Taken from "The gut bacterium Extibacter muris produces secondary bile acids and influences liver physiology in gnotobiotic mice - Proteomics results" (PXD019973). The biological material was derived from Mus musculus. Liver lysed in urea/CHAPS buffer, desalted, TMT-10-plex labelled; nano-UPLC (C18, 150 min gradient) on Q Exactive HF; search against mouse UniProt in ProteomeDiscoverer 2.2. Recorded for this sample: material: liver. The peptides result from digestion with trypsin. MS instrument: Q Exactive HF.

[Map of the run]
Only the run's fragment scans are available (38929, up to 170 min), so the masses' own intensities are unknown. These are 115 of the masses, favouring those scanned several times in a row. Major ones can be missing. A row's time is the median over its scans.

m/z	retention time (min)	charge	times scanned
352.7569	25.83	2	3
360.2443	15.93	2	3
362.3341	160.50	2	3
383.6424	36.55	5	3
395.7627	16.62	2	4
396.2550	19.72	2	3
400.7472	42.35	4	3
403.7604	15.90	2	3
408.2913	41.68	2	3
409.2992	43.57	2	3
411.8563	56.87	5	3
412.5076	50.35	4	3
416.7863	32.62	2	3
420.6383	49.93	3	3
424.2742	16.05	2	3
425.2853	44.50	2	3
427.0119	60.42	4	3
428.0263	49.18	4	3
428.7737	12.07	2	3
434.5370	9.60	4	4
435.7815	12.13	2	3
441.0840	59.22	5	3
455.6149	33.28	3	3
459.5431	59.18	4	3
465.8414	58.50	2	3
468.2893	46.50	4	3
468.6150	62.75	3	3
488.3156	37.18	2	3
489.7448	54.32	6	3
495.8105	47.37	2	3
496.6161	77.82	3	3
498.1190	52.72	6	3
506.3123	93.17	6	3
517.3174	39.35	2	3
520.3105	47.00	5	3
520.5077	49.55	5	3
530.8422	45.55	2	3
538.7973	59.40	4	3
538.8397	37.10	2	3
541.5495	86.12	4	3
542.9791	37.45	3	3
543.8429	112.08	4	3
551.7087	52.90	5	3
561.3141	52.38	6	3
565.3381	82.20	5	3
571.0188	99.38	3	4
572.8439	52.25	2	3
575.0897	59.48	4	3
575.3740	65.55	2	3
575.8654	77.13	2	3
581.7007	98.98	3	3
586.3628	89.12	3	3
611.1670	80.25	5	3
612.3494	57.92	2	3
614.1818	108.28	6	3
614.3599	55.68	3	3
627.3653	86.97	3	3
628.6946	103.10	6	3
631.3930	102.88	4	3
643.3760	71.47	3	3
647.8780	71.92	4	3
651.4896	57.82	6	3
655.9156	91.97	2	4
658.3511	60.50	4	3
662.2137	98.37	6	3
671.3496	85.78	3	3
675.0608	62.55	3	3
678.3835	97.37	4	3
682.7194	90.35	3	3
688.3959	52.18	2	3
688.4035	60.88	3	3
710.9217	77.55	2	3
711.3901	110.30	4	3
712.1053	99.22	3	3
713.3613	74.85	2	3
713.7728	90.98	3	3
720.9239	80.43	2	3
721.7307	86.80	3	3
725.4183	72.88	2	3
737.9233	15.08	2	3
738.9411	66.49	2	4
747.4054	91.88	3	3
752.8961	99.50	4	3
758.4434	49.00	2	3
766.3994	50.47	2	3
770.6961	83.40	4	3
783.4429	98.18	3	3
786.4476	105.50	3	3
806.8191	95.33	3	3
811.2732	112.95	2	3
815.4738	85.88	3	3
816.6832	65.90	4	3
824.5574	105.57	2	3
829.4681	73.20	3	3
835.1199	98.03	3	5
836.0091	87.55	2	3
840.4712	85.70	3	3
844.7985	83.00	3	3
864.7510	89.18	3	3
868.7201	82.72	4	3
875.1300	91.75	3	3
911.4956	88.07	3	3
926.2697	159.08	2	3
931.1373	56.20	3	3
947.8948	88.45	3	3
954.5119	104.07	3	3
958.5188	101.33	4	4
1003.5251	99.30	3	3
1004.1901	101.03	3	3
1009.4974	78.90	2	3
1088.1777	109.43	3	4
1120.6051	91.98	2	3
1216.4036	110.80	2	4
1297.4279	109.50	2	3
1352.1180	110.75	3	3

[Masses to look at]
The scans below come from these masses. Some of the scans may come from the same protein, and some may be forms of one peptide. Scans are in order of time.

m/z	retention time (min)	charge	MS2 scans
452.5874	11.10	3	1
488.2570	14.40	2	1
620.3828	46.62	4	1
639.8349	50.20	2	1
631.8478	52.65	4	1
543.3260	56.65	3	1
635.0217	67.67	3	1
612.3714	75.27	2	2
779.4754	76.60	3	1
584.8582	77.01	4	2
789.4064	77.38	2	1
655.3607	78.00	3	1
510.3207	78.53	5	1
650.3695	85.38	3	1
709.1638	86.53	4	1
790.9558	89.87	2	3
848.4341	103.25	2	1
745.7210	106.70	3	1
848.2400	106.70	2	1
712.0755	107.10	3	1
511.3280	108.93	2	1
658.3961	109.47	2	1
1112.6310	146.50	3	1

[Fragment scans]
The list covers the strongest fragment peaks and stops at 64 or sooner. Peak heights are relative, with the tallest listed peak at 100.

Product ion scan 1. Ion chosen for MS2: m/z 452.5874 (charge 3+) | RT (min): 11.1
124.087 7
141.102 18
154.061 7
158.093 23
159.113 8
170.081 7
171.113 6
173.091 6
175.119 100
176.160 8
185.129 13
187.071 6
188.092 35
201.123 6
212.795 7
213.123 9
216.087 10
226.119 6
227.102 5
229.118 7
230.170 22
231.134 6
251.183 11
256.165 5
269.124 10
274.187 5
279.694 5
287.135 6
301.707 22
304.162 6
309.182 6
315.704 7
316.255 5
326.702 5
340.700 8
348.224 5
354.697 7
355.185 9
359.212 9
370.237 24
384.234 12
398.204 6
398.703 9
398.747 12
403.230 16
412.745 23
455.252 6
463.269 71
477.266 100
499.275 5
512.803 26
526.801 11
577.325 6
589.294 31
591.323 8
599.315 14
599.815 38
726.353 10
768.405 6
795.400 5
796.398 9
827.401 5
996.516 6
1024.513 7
Best candidate: no peptide assigned

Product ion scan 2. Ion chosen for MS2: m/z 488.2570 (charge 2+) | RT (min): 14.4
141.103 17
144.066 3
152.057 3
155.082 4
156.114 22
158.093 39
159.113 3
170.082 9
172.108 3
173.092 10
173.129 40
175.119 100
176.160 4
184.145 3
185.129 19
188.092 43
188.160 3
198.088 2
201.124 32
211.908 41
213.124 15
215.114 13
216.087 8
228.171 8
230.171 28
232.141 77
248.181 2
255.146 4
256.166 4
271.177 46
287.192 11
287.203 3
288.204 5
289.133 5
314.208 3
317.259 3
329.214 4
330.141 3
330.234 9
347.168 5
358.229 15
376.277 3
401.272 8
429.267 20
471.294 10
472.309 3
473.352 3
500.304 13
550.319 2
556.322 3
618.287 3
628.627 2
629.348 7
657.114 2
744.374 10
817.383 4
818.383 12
Best candidate: [TMT6plex]-GAAAEDGR
Posterior probability: 99%
From: Multiple PDZ domain protein (Mpdz, Q8VBX6) (or a close relative)
Marked peaks:
mz,ion
158.09,y(1)-NH3
175.12,y(1)
215.11,y(2)-NH3
230.17,whole tag
232.14,y(2)
287.19,b(1)
330.14,y(3)-NH3
330.23,a(2)
347.17,y(3)
358.23,b(2)
401.27,a(3)
429.27,b(3)
472.31,a(4)
500.30,b(4)
618.29,y(6)
629.35,b(5)
744.37,b(6)

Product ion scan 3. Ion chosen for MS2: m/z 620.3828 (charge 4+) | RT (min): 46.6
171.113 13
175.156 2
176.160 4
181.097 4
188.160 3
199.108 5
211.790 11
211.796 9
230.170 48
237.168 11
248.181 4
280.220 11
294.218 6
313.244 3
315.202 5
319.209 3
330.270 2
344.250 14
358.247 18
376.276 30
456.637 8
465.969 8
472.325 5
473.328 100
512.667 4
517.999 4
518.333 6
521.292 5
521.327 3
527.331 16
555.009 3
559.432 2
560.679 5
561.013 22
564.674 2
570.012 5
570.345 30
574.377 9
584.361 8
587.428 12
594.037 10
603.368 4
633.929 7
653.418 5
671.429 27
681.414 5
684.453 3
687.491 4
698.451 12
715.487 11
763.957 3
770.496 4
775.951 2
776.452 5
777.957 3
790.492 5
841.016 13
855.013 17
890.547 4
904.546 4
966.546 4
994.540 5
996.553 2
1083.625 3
Best candidate: [TMT6plex]-K[TMT6plex]QPPK[TMT6plex]EPSEVPTPK[TMT6plex]
Posterior probability: 99%
From: a variant or close relative of High mobility group protein HMG-I/HMG-Y (Hmga1, P17095)
Marked peaks:
mz,ion
171.11,int(PT-CO)
181.10,int(PT-H2O)
199.11,int(PT)
230.17,whole tag
237.17,y(2)(2+)
294.22,b(1)(2+)
358.25,b(2)(2+)
376.28,y(1)
465.97,b(6)(3+)
473.33,y(2)
527.33,b(8)(3+)
559.43,a(1)
570.35,b(9)(3+)
574.38,y(3)
584.36,int(PK[TMT6plex]E)
587.43,b(1)
603.37,b(10)(3+)
633.93,b(5)(2+)
653.42,y(4)-H2O
671.43,y(4)
681.41,int(PPK[TMT6plex]E)
687.49,a(2)
698.45,b(6)(2+)
715.49,b(2)
770.50,y(5)
790.49,b(8)(2+)
855.01,b(9)(2+)
904.55,b(10)(2+)
1083.63,y(8)

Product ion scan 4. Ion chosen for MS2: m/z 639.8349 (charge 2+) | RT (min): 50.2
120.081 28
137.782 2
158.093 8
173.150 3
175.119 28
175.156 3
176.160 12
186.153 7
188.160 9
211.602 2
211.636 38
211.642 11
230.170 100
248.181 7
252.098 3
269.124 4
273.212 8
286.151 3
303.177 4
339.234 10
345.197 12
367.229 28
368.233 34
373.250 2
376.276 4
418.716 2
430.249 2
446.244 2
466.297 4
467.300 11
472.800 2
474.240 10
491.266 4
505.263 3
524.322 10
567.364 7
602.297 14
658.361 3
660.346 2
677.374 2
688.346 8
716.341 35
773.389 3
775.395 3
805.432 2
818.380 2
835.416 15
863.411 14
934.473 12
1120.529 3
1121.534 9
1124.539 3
Best candidate: [TMT6plex]-DEQNFLQR
Posterior probability: 99%
From: Asialoglycoprotein receptor 1 (Asgr1, P34927)
Marked peaks:
mz,ion
120.08,F immonium
158.09,y(1)-NH3
175.12,y(1)
230.17,whole tag
286.15,y(2)-NH3
303.18,y(2)
345.20,b(1)
446.24,a(2)
474.24,b(2)
602.30,b(3)
660.35,y(5)-NH3
677.37,y(5)
688.35,a(4)
716.34,b(4)
805.43,y(6)
835.42,a(5)
863.41,b(5)
934.47,y(7)

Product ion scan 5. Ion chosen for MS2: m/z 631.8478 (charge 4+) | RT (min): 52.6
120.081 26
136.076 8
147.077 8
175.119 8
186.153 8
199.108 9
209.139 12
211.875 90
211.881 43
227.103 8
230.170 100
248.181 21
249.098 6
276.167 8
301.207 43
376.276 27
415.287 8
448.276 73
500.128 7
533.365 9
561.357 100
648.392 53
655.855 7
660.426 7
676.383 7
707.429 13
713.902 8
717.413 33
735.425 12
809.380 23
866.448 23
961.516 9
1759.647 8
Best candidate: [TMT6plex]-AFLSSPEHVNRPINGN[Deamidated]GK[TMT6plex]Q
Posterior probability: 85%
Alternatives: anything else, probability 15%
From: Glutathione S-transferase P 1 (Gstp1, P19157) (or a close relative)
Marked peaks:
mz,ion
120.08,F immonium
147.08,y(1)
199.11,int(PE-CO)
227.10,int(PE)
230.17,whole tag
301.21,b(1)
415.29,int(GK[TMT6plex])
448.28,b(2)
533.37,a(3)
561.36,b(3)
648.39,b(4)
655.86,y(10)-NH3(2+)
676.38,y(4)
707.43,a(5)
713.90,y(11)(2+)
717.41,b(5)-H2O
735.43,b(5)
961.52,b(7)

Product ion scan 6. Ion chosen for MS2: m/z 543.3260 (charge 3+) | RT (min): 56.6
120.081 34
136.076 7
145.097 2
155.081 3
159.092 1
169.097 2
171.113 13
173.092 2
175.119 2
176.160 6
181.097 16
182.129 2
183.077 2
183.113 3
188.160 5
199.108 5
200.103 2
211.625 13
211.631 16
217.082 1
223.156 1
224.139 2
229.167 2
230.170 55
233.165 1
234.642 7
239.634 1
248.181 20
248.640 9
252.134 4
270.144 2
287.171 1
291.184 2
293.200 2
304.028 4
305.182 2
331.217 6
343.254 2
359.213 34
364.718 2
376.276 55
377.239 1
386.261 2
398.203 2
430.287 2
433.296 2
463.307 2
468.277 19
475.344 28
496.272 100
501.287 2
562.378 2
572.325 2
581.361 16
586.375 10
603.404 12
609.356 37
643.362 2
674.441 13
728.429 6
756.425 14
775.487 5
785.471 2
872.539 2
Best candidate: [TMT6plex]-EHLFPTAQVK[TMT6plex]
Posterior probability: 99%
From: Short-chain specific acyl-CoA dehydrogenase, mitochondrial (Acads, Q07417)
Marked peaks:
mz,ion
120.08,F immonium
145.10,int(TA-CO)
155.08,int(TA-H2O)
171.11,int(PT-CO)
173.09,int(TA)
181.10,int(PT-H2O)
199.11,int(PT)
200.10,int(AQ)
230.17,whole tag
239.63,b(2)-H2O(2+)
248.64,b(2)(2+)
252.13,int(PTA-H2O)
270.14,int(PTA)
305.18,b(3)(2+)
331.22,a(1)
359.21,b(1)
376.28,y(1)
398.20,int(PTAQ)
468.28,a(2)
475.34,y(2)
496.27,b(2)
581.36,a(3)
586.38,y(3)-NH3
603.40,y(3)
609.36,b(3)
674.44,y(4)
728.43,a(4)
756.43,b(4)
775.49,y(5)
872.54,y(6)

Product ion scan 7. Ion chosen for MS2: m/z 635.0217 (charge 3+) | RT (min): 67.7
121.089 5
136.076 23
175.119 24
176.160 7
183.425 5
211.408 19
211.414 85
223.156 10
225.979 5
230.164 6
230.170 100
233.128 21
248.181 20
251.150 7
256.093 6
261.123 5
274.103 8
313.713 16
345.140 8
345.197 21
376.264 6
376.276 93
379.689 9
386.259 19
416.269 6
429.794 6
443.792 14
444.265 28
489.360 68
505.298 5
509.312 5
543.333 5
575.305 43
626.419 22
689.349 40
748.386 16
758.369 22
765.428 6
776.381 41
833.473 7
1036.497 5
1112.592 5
Best candidate: [TMT6plex]-DVMNSPYQIHIK[TMT6plex]
Posterior probability: 99%
From: Bile acid-CoA:amino acid N-acyltransferase (Baat, Q91X34)
Marked peaks:
mz,ion
136.08,Y immonium
223.16,int(IH-CO)
230.17,whole tag
233.13,int(PY-CO)
251.15,int(IH)
261.12,int(PY)
313.71,y(3)(2+)
345.20,b(1)
376.28,y(1)
416.27,a(2)
444.27,b(2)
489.36,y(2)
575.31,b(3)
626.42,y(3)
689.35,b(4)
748.39,a(5)
758.37,b(5)-H2O
776.38,b(5)
1036.50,b(7)

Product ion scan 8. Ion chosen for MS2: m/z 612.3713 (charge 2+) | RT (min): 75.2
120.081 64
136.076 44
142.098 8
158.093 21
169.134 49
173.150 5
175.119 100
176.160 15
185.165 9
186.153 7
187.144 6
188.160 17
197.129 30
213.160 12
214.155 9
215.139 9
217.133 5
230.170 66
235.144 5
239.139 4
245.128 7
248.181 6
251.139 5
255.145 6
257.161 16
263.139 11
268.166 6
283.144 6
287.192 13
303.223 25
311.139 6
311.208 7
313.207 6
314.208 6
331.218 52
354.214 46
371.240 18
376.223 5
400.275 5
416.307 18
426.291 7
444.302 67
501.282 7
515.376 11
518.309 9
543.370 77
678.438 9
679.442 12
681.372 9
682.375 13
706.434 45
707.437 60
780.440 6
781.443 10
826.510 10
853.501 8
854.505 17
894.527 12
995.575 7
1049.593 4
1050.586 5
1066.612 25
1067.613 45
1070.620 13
Best candidate: [TMT6plex]-TIVYFPVR
Posterior probability: 99%
From: Glutathione S-transferase P 1 (Gstp1, P19157)
Marked peaks:
mz,ion
120.08,F immonium
136.08,Y immonium
158.09,y(1)-NH3
169.13,int(PV-CO)
175.12,y(1)
185.17,int(IV-CO)
197.13,int(PV)
213.16,int(IV)
217.13,int(FP-CO)
230.17,whole tag
235.14,int(VY-CO)
245.13,int(FP)
257.16,y(2)-NH3
263.14,int(VY)
283.14,int(YF-CO)
303.22,a(1)
311.14,int(YF)
331.22,b(1)
354.21,y(3)-NH3
371.24,y(3)
376.22,int(IVY)
416.31,a(2)
426.29,b(2)-H2O
444.30,b(2)
501.28,y(4)-NH3
515.38,a(3)
518.31,y(4)
543.37,b(3)
678.44,a(4)
681.37,y(5)
706.43,b(4)
780.44,y(6)
853.50,b(5)

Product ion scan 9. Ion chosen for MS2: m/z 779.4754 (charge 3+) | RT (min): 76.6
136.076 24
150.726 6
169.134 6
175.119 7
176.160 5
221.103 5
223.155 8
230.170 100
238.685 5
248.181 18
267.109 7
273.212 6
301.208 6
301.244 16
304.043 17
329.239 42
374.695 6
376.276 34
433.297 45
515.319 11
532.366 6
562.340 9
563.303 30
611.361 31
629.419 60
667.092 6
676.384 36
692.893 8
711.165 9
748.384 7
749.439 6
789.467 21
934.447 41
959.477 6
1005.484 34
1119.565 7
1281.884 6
Best candidate: [TMT6plex]-VWPHK[TMT6plex]DYPLIPVGK[TMT6plex]
Posterior probability: 99%
From: Catalase (Cat, P24270)
Marked peaks:
mz,ion
136.08,Y immonium
230.17,whole tag
301.24,a(1)
329.24,b(1)
376.28,y(1)
433.30,y(2)
515.32,b(2)
532.37,y(3)
611.36,b(6)(2+)
629.42,y(4)
692.89,b(7)(2+)

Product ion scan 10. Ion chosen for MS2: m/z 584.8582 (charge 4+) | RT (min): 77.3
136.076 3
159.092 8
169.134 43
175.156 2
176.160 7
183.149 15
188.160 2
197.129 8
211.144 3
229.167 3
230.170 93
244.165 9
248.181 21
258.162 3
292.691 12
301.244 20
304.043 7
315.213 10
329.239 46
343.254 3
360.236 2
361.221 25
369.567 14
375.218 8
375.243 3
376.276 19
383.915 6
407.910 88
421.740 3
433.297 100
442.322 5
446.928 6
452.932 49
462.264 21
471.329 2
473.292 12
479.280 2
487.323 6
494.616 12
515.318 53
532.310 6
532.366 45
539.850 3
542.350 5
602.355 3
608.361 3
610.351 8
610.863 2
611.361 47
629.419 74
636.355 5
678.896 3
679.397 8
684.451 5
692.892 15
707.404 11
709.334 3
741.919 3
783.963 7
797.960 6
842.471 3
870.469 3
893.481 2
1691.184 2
The same neutral mass as scan 9, in a different charge state. The peaks in common include that scan's b(1), b(2), b(6)(2+), b(7)(2+), y(1), y(2), y(3) and y(4).
Best candidate: [TMT6plex]-VWPHK[TMT6plex]DYPLIPVGK[TMT6plex]
Posterior probability: 99%
From: Catalase (Cat, P24270)
Marked peaks:
mz,ion
136.08,Y immonium
159.09,W immonium
169.13,int(PV-CO)
183.15,int(PL-CO)
197.13,int(PV)
211.14,int(PL)
230.17,whole tag
301.24,a(1)
315.21,y(4)(2+)
329.24,b(1)
369.57,b(5)(3+)
375.22,b(4)(2+)
376.28,y(1)
407.91,b(6)(3+)
433.30,y(2)
462.26,b(7)(3+)
473.29,int(K[TMT6plex]D)
487.32,a(2)
494.62,b(8)(3+)
515.32,b(2)
532.31,b(9)(3+)
532.37,y(3)
602.36,b(11)(3+)
610.35,int(HK[TMT6plex]D)
611.36,b(6)(2+)
629.42,y(4)
636.36,int(K[TMT6plex]DY)
692.89,b(7)(2+)
707.40,int(PHK[TMT6plex]D)
797.96,b(9)(2+)
870.47,int(PHK[TMT6plex]DY)

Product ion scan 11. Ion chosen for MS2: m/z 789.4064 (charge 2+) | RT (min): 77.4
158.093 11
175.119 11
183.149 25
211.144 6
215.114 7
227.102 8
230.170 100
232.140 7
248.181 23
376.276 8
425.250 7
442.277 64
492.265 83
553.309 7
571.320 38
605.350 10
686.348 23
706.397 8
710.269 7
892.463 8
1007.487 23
Best candidate: [TMT6plex]-FDITADDEPLGR
Posterior probability: 99%
From: Peptidyl-prolyl cis-trans isomerase A (Ppia, P17742)
Marked peaks:
mz,ion
158.09,y(1)-NH3
175.12,y(1)
183.15,int(PL-CO)
211.14,int(PL)
215.11,y(2)-NH3
227.10,int(EP)
230.17,whole tag
232.14,y(2)
425.25,y(4)-NH3
442.28,y(4)
492.27,b(2)
553.31,y(5)-H2O
571.32,y(5)
605.35,b(3)
686.35,y(6)
706.40,b(4)
892.46,b(6)
1007.49,b(7)

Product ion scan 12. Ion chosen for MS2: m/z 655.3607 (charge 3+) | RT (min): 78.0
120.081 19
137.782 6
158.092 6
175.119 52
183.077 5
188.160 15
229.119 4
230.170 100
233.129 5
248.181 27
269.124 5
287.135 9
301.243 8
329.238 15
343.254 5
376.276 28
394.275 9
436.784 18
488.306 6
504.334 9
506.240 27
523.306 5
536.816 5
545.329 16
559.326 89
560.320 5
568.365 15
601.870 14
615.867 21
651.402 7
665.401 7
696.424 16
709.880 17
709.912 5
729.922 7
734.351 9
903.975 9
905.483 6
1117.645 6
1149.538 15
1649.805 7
Best candidate: [TMT6plex]-VK[TMT6plex]EGMNIVEAMER
Posterior probability: 99%
From: Peptidyl-prolyl cis-trans isomerase A (Ppia, P17742)
Marked peaks:
mz,ion
158.09,y(1)-NH3
175.12,y(1)
229.12,int(VE)
230.17,whole tag
287.14,y(2)-NH3
301.24,a(1)
329.24,b(1)
436.78,b(4)(2+)
506.24,y(4)
559.33,b(6)(2+)
615.87,b(7)(2+)
665.40,b(8)(2+)
729.92,b(9)(2+)
734.35,y(6)
1117.65,b(6)
1149.54,y(10)

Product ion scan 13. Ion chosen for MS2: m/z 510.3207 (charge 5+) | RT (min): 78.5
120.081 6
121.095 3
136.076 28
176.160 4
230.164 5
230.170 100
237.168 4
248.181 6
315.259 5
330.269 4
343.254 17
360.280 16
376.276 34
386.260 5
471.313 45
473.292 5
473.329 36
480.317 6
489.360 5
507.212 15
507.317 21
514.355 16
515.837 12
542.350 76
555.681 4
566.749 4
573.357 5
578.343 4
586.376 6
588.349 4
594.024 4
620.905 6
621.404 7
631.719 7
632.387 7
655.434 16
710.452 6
Best candidate: [TMT6plex]-IQALLDK[TMT6plex]YNAEK[TMT6plex]PK[TMT6plex]
Posterior probability: 99%
From: Catalase (Cat, P24270)
Marked peaks:
mz,ion
136.08,Y immonium
230.17,whole tag
237.17,y(2)(2+)
315.26,a(1)
343.25,b(1)
376.28,y(1)
471.31,b(2)
473.29,int(DK[TMT6plex])
473.33,y(2)
480.32,y(4)(2+)
514.36,a(3)
515.84,y(5)(2+)
542.35,b(3)
555.68,y(8)(3+)
586.38,int(LDK[TMT6plex])
594.02,y(9)(3+)
620.91,b(7)(2+)
621.40,b(7)(2+) 13C
631.72,y(10)(3+)
655.43,b(4)

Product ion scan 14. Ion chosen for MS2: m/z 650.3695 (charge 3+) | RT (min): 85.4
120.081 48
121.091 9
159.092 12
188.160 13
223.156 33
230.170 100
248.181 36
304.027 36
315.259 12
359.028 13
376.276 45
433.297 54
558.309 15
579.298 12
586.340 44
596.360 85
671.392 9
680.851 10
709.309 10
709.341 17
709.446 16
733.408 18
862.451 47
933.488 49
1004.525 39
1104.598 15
Best candidate: [TMT6plex]-LENFEAAVHLYGK[TMT6plex]
Posterior probability: 99%
From: Small glutamine-rich tetratricopeptide repeat-containing protein alpha (Sgta, Q8BJU0)
Marked peaks:
mz,ion
120.08,F immonium
230.17,whole tag
315.26,a(1)
376.28,y(1)
433.30,y(2)
586.34,b(3)
596.36,y(3)
709.45,y(4)
733.41,b(4)
862.45,b(5)
933.49,b(6)
1004.53,b(7)

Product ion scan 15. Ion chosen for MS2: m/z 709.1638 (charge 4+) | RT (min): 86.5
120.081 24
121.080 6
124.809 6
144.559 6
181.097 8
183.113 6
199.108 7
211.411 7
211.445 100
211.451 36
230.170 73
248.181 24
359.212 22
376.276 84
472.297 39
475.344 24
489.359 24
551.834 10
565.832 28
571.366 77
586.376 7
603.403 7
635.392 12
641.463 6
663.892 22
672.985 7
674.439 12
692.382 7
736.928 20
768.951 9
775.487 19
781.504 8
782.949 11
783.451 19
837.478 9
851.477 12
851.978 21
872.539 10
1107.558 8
Relative to scan 6, this peptide measures about 1205.67 Da heavier. Shared peaks include that scan's b(1), y(1), y(2), y(3), y(4), y(5) and y(6). Moved by the same mass, divided by the ion's charge: that scan's b(2)(2+) to 851.48 (b(13)(2+) here).
Best candidate: [TMT6plex]-ELVPIAAQLDREHLFPTAQVK[TMT6plex]
Posterior probability: 99%
From: Short-chain specific acyl-CoA dehydrogenase, mitochondrial (Acads, Q07417)
Marked peaks:
mz,ion
120.08,F immonium
181.10,int(PT-H2O)
199.11,int(PT)
230.17,whole tag
359.21,b(1)
376.28,y(1)
472.30,b(2)
475.34,y(2)
571.37,b(3)
586.38,y(3)-NH3
603.40,y(3)
674.44,y(4)
768.95,y(11)-H2O(2+)
775.49,y(5)
781.50,b(5)
782.95,b(12)(2+)
783.45,b(12)(2+) 13C
851.48,b(13)(2+)
851.98,b(13)(2+) 13C
872.54,y(6)

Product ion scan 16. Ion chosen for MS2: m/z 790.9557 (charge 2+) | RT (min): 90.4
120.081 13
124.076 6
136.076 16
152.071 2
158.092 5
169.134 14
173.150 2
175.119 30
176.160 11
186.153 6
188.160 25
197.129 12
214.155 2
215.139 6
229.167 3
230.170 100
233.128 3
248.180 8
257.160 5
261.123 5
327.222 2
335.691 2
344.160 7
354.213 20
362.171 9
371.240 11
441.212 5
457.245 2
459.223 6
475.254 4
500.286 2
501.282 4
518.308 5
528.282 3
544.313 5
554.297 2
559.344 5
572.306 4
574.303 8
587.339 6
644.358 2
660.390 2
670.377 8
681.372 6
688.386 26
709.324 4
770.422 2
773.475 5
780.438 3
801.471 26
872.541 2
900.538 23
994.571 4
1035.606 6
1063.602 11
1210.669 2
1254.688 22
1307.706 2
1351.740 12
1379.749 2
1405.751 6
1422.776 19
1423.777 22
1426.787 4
Against scan 8, this peptide measures about 357.17 Da heavier. Recurring here: that scan's y(1), y(3), y(4), y(5) and y(6). Moved by the same mass: that scan's b(1) to 688.39 (b(4) here), b(2) to 801.47 (b(5) here), b(3) to 900.54 (b(6) here), b(4) to 1063.60 (b(7) here), b(5) to 1210.67 (b(8) here).
Best candidate: [TMT6plex]-PPYTIVYFPVR
Posterior probability: 99%
From: Glutathione S-transferase P 1 (Gstp1, P19157)
Marked peaks:
mz,ion
120.08,F immonium
136.08,Y immonium
158.09,y(1)-NH3
169.13,int(PV-CO)
175.12,y(1)
197.13,int(PV)
215.14,int(TI)
230.17,whole tag
233.13,int(PY-CO)
257.16,y(2)-NH3
261.12,int(PY)
327.22,b(1)
344.16,int(PYT-H2O)
354.21,y(3)-NH3
362.17,int(PYT)
371.24,y(3)
475.25,int(PYTI)
501.28,y(4)-NH3
518.31,y(4)
559.34,a(3)
587.34,b(3)
660.39,a(4)
670.38,b(4)-H2O
681.37,y(5)
688.39,b(4)
773.48,a(5)
780.44,y(6)
801.47,b(5)
872.54,a(6)
900.54,b(6)
994.57,y(8)
1035.61,a(7)
1063.60,b(7)
1210.67,b(8)
1254.69,y(10)

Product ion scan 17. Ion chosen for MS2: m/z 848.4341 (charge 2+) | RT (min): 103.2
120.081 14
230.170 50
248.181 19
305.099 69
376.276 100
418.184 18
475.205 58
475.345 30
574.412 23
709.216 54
Best candidate: [Acetyl]-MMLGAEGGEGFVVK[TMT6plex]
Posterior probability: 90%
From: Heterogeneous nuclear ribonucleoprotein H (Hnrnph1, O35737)
Marked peaks:
mz,ion
120.08,F immonium
230.17,whole tag
305.10,b(2)
376.28,y(1)
418.18,b(3)
475.21,b(4)
475.35,y(2)
574.41,y(3)

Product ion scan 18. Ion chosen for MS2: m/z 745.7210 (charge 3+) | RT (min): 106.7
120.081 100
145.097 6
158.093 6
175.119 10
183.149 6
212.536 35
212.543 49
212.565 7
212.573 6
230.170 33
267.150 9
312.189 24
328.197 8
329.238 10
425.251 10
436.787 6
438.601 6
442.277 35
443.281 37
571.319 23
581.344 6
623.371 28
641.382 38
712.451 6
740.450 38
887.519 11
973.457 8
Against scan 11, the neutral mass is about 657.34 Da heavier. The peaks in common include scan 11's y(1), y(4) and y(5).
Best candidate: [TMT6plex]-VNPTVFFDITADDEPLGR
Posterior probability: 99%
From: Peptidyl-prolyl cis-trans isomerase A (Ppia, P17742)
Marked peaks:
mz,ion
120.08,F immonium
158.09,y(1)-NH3
175.12,y(1)
230.17,whole tag
328.20,y(3)-NH3
329.24,b(1)
425.25,y(4)-NH3
442.28,y(4)
443.28,b(2)
571.32,y(5)
623.37,b(4)-H2O
641.38,b(4)
712.45,a(5)
740.45,b(5)
887.52,b(6)
973.46,y(9)

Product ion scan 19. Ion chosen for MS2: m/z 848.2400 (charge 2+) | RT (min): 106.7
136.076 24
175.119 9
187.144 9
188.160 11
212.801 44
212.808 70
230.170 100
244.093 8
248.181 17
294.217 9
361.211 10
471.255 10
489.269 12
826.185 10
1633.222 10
Best candidate: unassigned

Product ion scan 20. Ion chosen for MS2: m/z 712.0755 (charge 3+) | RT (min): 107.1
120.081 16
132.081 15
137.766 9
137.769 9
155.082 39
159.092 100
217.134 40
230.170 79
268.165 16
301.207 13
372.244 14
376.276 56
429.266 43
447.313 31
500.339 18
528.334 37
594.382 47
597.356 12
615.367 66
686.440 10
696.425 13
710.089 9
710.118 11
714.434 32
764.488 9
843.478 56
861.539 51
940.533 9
Best candidate: [TMT6plex]-AAGVSVEPFWPGLFAK[TMT6plex]
Posterior probability: 99%
From: Large ribosomal subunit protein P1 (Rplp1, P47955)
Marked peaks:
mz,ion
120.08,F immonium
155.08,int(PG)
159.09,W immonium
230.17,whole tag
268.17,int(PGL)
301.21,b(1)
372.24,b(2)
376.28,y(1)
429.27,b(3)
447.31,y(2)
500.34,a(4)
528.33,b(4)
594.38,y(3)
597.36,b(5)-H2O
615.37,b(5)
686.44,a(6)
696.43,b(6)-H2O
714.43,b(6)
764.49,y(5)
843.48,b(7)
861.54,y(6)
940.53,b(8)

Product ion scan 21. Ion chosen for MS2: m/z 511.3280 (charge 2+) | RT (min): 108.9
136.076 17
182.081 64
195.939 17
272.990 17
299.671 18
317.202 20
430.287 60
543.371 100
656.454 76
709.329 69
Best candidate: [TMT6plex]-SLLLLAY
Posterior probability: 99%
From: Clathrin interactor 1 (Clint1, Q99KN9)
Marked peaks:
mz,ion
136.08,Y immonium
182.08,y(1)
317.20,b(1)
430.29,b(2)
543.37,b(3)
656.45,b(4)

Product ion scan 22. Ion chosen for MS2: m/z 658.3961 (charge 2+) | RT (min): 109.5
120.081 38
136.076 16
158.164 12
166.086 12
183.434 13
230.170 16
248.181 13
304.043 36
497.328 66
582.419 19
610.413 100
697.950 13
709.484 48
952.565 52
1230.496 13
Best candidate: [TMT6plex]-GPLLVQDVVF
Posterior probability: 99%
From: Catalase (Cat, P24270)
Marked peaks:
mz,ion
120.08,F immonium
166.09,y(1)
230.17,whole tag
497.33,b(3)
582.42,a(4)
610.41,b(4)
709.48,b(5)
952.57,b(7)

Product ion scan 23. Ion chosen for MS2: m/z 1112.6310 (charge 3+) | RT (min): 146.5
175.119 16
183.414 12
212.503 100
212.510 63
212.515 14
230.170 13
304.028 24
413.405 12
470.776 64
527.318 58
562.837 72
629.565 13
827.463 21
Best candidate: [TMT6plex]-ASVGPWLLALFIFVVC[Carbamidomethyl]GSAIFQIIQ[Deamidated]SIR
Posterior probability: 25%
Alternatives: [TMT6plex]-ASVGPWLLALFIFVVC[Carbamidomethyl]GSAIFQ[Deamidated]IIQSIR, probability 25%; [TMT6plex]-APK[TMT6plex]PDAGLPPHMSSRPPEPQK[TMT6plex]APSR, probability 15%; [TMT6plex]-ASVGPWLLALFIFVVC[Carbamidomethyl]GSAIFQIIQSIR as its M+1 isotope, probability 10%; anything else, probability 25%
From: Stress-associated endoplasmic reticulum protein 1 (Serp1, Q9Z1W5), if the peptide is right
Marked peaks for the first candidate:
mz,ion
175.12,y(1)
230.17,whole tag
827.46,b(6)

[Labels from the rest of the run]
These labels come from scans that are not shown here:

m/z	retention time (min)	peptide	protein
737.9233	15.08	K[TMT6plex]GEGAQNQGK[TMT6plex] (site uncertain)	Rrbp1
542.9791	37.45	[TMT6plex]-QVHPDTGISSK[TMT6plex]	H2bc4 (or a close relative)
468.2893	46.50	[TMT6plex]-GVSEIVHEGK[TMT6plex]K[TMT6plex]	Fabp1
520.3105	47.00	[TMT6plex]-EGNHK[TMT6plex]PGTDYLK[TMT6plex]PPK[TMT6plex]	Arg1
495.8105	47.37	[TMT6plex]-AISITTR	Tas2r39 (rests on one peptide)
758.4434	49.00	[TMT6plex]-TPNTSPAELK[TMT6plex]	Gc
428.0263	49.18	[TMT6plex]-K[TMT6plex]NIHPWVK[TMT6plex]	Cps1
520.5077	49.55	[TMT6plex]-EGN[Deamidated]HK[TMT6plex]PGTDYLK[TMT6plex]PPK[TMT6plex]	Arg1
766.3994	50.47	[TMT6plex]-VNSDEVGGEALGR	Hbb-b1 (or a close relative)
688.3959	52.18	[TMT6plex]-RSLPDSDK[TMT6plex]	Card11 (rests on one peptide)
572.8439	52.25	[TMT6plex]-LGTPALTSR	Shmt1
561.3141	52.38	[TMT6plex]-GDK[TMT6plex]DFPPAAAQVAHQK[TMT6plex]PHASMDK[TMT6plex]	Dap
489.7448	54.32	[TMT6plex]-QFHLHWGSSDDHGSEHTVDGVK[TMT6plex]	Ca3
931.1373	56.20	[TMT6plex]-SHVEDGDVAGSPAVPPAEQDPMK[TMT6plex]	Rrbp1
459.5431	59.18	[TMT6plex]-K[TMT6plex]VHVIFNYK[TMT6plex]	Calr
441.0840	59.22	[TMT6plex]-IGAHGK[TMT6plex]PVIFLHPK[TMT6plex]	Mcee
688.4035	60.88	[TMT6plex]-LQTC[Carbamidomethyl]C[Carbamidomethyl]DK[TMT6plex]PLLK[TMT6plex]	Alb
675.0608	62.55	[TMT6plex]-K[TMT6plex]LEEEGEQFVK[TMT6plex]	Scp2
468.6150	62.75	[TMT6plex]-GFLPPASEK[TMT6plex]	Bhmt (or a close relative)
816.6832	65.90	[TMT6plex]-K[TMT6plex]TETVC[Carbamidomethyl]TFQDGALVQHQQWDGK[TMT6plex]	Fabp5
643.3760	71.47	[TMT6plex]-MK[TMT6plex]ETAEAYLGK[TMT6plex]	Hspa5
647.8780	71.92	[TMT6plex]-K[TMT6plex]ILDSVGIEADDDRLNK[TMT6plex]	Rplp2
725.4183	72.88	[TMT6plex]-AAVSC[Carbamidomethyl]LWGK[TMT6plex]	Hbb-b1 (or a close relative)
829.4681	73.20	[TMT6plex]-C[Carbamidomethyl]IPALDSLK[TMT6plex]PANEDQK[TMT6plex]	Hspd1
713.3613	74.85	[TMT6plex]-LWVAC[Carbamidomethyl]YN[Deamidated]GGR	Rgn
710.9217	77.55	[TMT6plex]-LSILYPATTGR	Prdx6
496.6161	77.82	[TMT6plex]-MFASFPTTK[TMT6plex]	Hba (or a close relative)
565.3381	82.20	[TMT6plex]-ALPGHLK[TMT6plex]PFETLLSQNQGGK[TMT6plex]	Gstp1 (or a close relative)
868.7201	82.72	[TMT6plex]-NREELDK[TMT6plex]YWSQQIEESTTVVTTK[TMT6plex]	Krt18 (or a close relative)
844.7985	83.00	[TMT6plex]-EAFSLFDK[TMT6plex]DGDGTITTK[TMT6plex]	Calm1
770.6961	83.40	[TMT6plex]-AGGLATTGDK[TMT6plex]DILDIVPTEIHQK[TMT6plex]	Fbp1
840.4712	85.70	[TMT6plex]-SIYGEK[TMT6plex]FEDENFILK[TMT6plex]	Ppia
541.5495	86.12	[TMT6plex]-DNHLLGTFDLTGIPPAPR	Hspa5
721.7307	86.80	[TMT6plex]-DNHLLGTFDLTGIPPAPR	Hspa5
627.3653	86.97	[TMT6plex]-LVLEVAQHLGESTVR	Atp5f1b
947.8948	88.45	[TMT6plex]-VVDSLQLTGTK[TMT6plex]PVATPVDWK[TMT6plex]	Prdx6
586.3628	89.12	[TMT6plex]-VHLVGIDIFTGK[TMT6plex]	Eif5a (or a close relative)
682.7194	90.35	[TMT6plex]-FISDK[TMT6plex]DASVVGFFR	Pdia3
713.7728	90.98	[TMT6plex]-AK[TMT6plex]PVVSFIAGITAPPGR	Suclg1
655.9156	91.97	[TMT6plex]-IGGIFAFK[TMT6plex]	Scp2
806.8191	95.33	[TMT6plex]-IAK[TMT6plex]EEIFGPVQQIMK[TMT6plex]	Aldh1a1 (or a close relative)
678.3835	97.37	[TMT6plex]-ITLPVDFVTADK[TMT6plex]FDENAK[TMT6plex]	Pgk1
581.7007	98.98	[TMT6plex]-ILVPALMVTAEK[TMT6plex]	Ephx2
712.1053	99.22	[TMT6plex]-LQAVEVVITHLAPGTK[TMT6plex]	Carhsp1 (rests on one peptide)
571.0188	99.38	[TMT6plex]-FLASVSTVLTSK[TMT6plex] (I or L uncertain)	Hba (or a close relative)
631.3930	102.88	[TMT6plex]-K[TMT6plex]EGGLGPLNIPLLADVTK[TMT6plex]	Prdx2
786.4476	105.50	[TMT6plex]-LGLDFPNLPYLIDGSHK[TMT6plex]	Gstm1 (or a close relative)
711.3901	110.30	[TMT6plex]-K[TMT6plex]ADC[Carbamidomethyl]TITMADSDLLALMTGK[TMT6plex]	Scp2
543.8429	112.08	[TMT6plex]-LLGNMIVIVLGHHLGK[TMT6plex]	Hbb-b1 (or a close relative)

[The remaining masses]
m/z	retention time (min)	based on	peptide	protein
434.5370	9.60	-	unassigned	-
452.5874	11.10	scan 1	unassigned	-
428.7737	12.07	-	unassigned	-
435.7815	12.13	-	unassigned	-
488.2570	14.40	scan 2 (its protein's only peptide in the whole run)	[TMT6plex]-GAAAEDGR	Mpdz (or a close relative) (rests on one peptide)
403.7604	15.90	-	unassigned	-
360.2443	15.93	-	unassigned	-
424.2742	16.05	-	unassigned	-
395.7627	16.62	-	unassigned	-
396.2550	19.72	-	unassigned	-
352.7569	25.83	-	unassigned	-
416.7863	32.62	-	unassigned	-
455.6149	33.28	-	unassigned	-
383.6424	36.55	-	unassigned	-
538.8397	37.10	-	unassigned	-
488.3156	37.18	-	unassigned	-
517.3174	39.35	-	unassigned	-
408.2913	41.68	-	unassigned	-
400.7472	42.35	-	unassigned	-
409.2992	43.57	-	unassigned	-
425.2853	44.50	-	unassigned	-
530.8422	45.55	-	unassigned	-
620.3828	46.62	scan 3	[TMT6plex]-K[TMT6plex]QPPK[TMT6plex]EPSEVPTPK[TMT6plex]	a variant or close relative of Hmga1
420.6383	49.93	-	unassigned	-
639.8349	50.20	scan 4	[TMT6plex]-DEQNFLQR	Asgr1
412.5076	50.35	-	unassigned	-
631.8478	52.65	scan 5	[TMT6plex]-AFLSSPEHVNRPINGN[Deamidated]GK[TMT6plex]Q	Gstp1 (or a close relative)
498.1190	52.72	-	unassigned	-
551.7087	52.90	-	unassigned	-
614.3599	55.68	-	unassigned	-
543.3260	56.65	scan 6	[TMT6plex]-EHLFPTAQVK[TMT6plex]	Acads
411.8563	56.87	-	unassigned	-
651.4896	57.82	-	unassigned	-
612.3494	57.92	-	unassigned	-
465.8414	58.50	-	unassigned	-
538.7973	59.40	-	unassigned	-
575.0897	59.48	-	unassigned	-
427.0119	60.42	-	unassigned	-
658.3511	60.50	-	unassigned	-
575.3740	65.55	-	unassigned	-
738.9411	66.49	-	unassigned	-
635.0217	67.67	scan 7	[TMT6plex]-DVMNSPYQIHIK[TMT6plex]	Baat
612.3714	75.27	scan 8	[TMT6plex]-TIVYFPVR	Gstp1
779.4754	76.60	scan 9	[TMT6plex]-VWPHK[TMT6plex]DYPLIPVGK[TMT6plex]	Cat
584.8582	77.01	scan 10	[TMT6plex]-VWPHK[TMT6plex]DYPLIPVGK[TMT6plex]	Cat
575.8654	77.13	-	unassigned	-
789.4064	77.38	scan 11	[TMT6plex]-FDITADDEPLGR	Ppia
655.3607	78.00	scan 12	[TMT6plex]-VK[TMT6plex]EGMNIVEAMER	Ppia
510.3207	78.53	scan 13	[TMT6plex]-IQALLDK[TMT6plex]YNAEK[TMT6plex]PK[TMT6plex]	Cat
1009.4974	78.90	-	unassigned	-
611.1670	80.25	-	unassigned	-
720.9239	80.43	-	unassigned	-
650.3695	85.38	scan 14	[TMT6plex]-LENFEAAVHLYGK[TMT6plex]	Sgta
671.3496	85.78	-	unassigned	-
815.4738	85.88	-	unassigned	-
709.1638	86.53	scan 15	[TMT6plex]-ELVPIAAQLDREHLFPTAQVK[TMT6plex]	Acads
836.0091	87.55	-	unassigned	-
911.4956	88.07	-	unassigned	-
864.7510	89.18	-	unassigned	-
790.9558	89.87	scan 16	[TMT6plex]-PPYTIVYFPVR	Gstp1
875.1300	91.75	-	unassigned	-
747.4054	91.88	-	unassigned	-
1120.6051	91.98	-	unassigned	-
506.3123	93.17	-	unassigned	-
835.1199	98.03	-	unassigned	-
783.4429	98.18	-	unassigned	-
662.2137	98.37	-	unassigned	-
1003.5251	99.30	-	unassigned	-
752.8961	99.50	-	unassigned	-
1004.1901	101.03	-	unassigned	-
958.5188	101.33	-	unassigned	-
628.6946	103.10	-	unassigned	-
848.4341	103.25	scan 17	[Acetyl]-MMLGAEGGEGFVVK[TMT6plex]	Hnrnph1
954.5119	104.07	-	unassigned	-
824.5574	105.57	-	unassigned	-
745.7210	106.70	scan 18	[TMT6plex]-VNPTVFFDITADDEPLGR	Ppia
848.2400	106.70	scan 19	unassigned	-
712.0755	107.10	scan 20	[TMT6plex]-AAGVSVEPFWPGLFAK[TMT6plex]	Rplp1
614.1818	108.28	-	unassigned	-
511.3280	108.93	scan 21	[TMT6plex]-SLLLLAY	Clint1
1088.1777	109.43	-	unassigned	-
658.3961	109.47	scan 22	[TMT6plex]-GPLLVQDVVF	Cat
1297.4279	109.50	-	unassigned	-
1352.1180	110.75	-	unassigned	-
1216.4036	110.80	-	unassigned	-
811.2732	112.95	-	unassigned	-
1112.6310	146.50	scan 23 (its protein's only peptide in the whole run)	[TMT6plex]-ASVGPWLLALFIFVVC[Carbamidomethyl]GSAIFQIIQ[Deamidated]SIR (only a guess)	Serp1, if the peptide is right (rests on one peptide)
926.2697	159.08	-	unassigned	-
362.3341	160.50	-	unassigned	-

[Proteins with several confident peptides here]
- Scans 5, 8 and 16: 3 peptides of Glutathione S-transferase P 1 (Gstp1, P19157). These scans cover residues 2-12 and 192-210 of its 210 residues. 1 of the peptides could also come from a close relative.
- Scans 6 and 15: 2 peptides of Short-chain specific acyl-CoA dehydrogenase, mitochondrial (Acads, Q07417). These scans cover residues 52-72 of its 412 residues.
- Scans 9, 10, 13 and 22: 3 peptides of Catalase (Cat, P24270). These scans cover residues 48-57, 302-315 and 493-506 of its 527 residues.
- Scans 11, 12 and 18: 3 peptides of Peptidyl-prolyl cis-trans isomerase A (Ppia, P17742). These scans cover residues 2-19 and 132-144 of its 164 residues.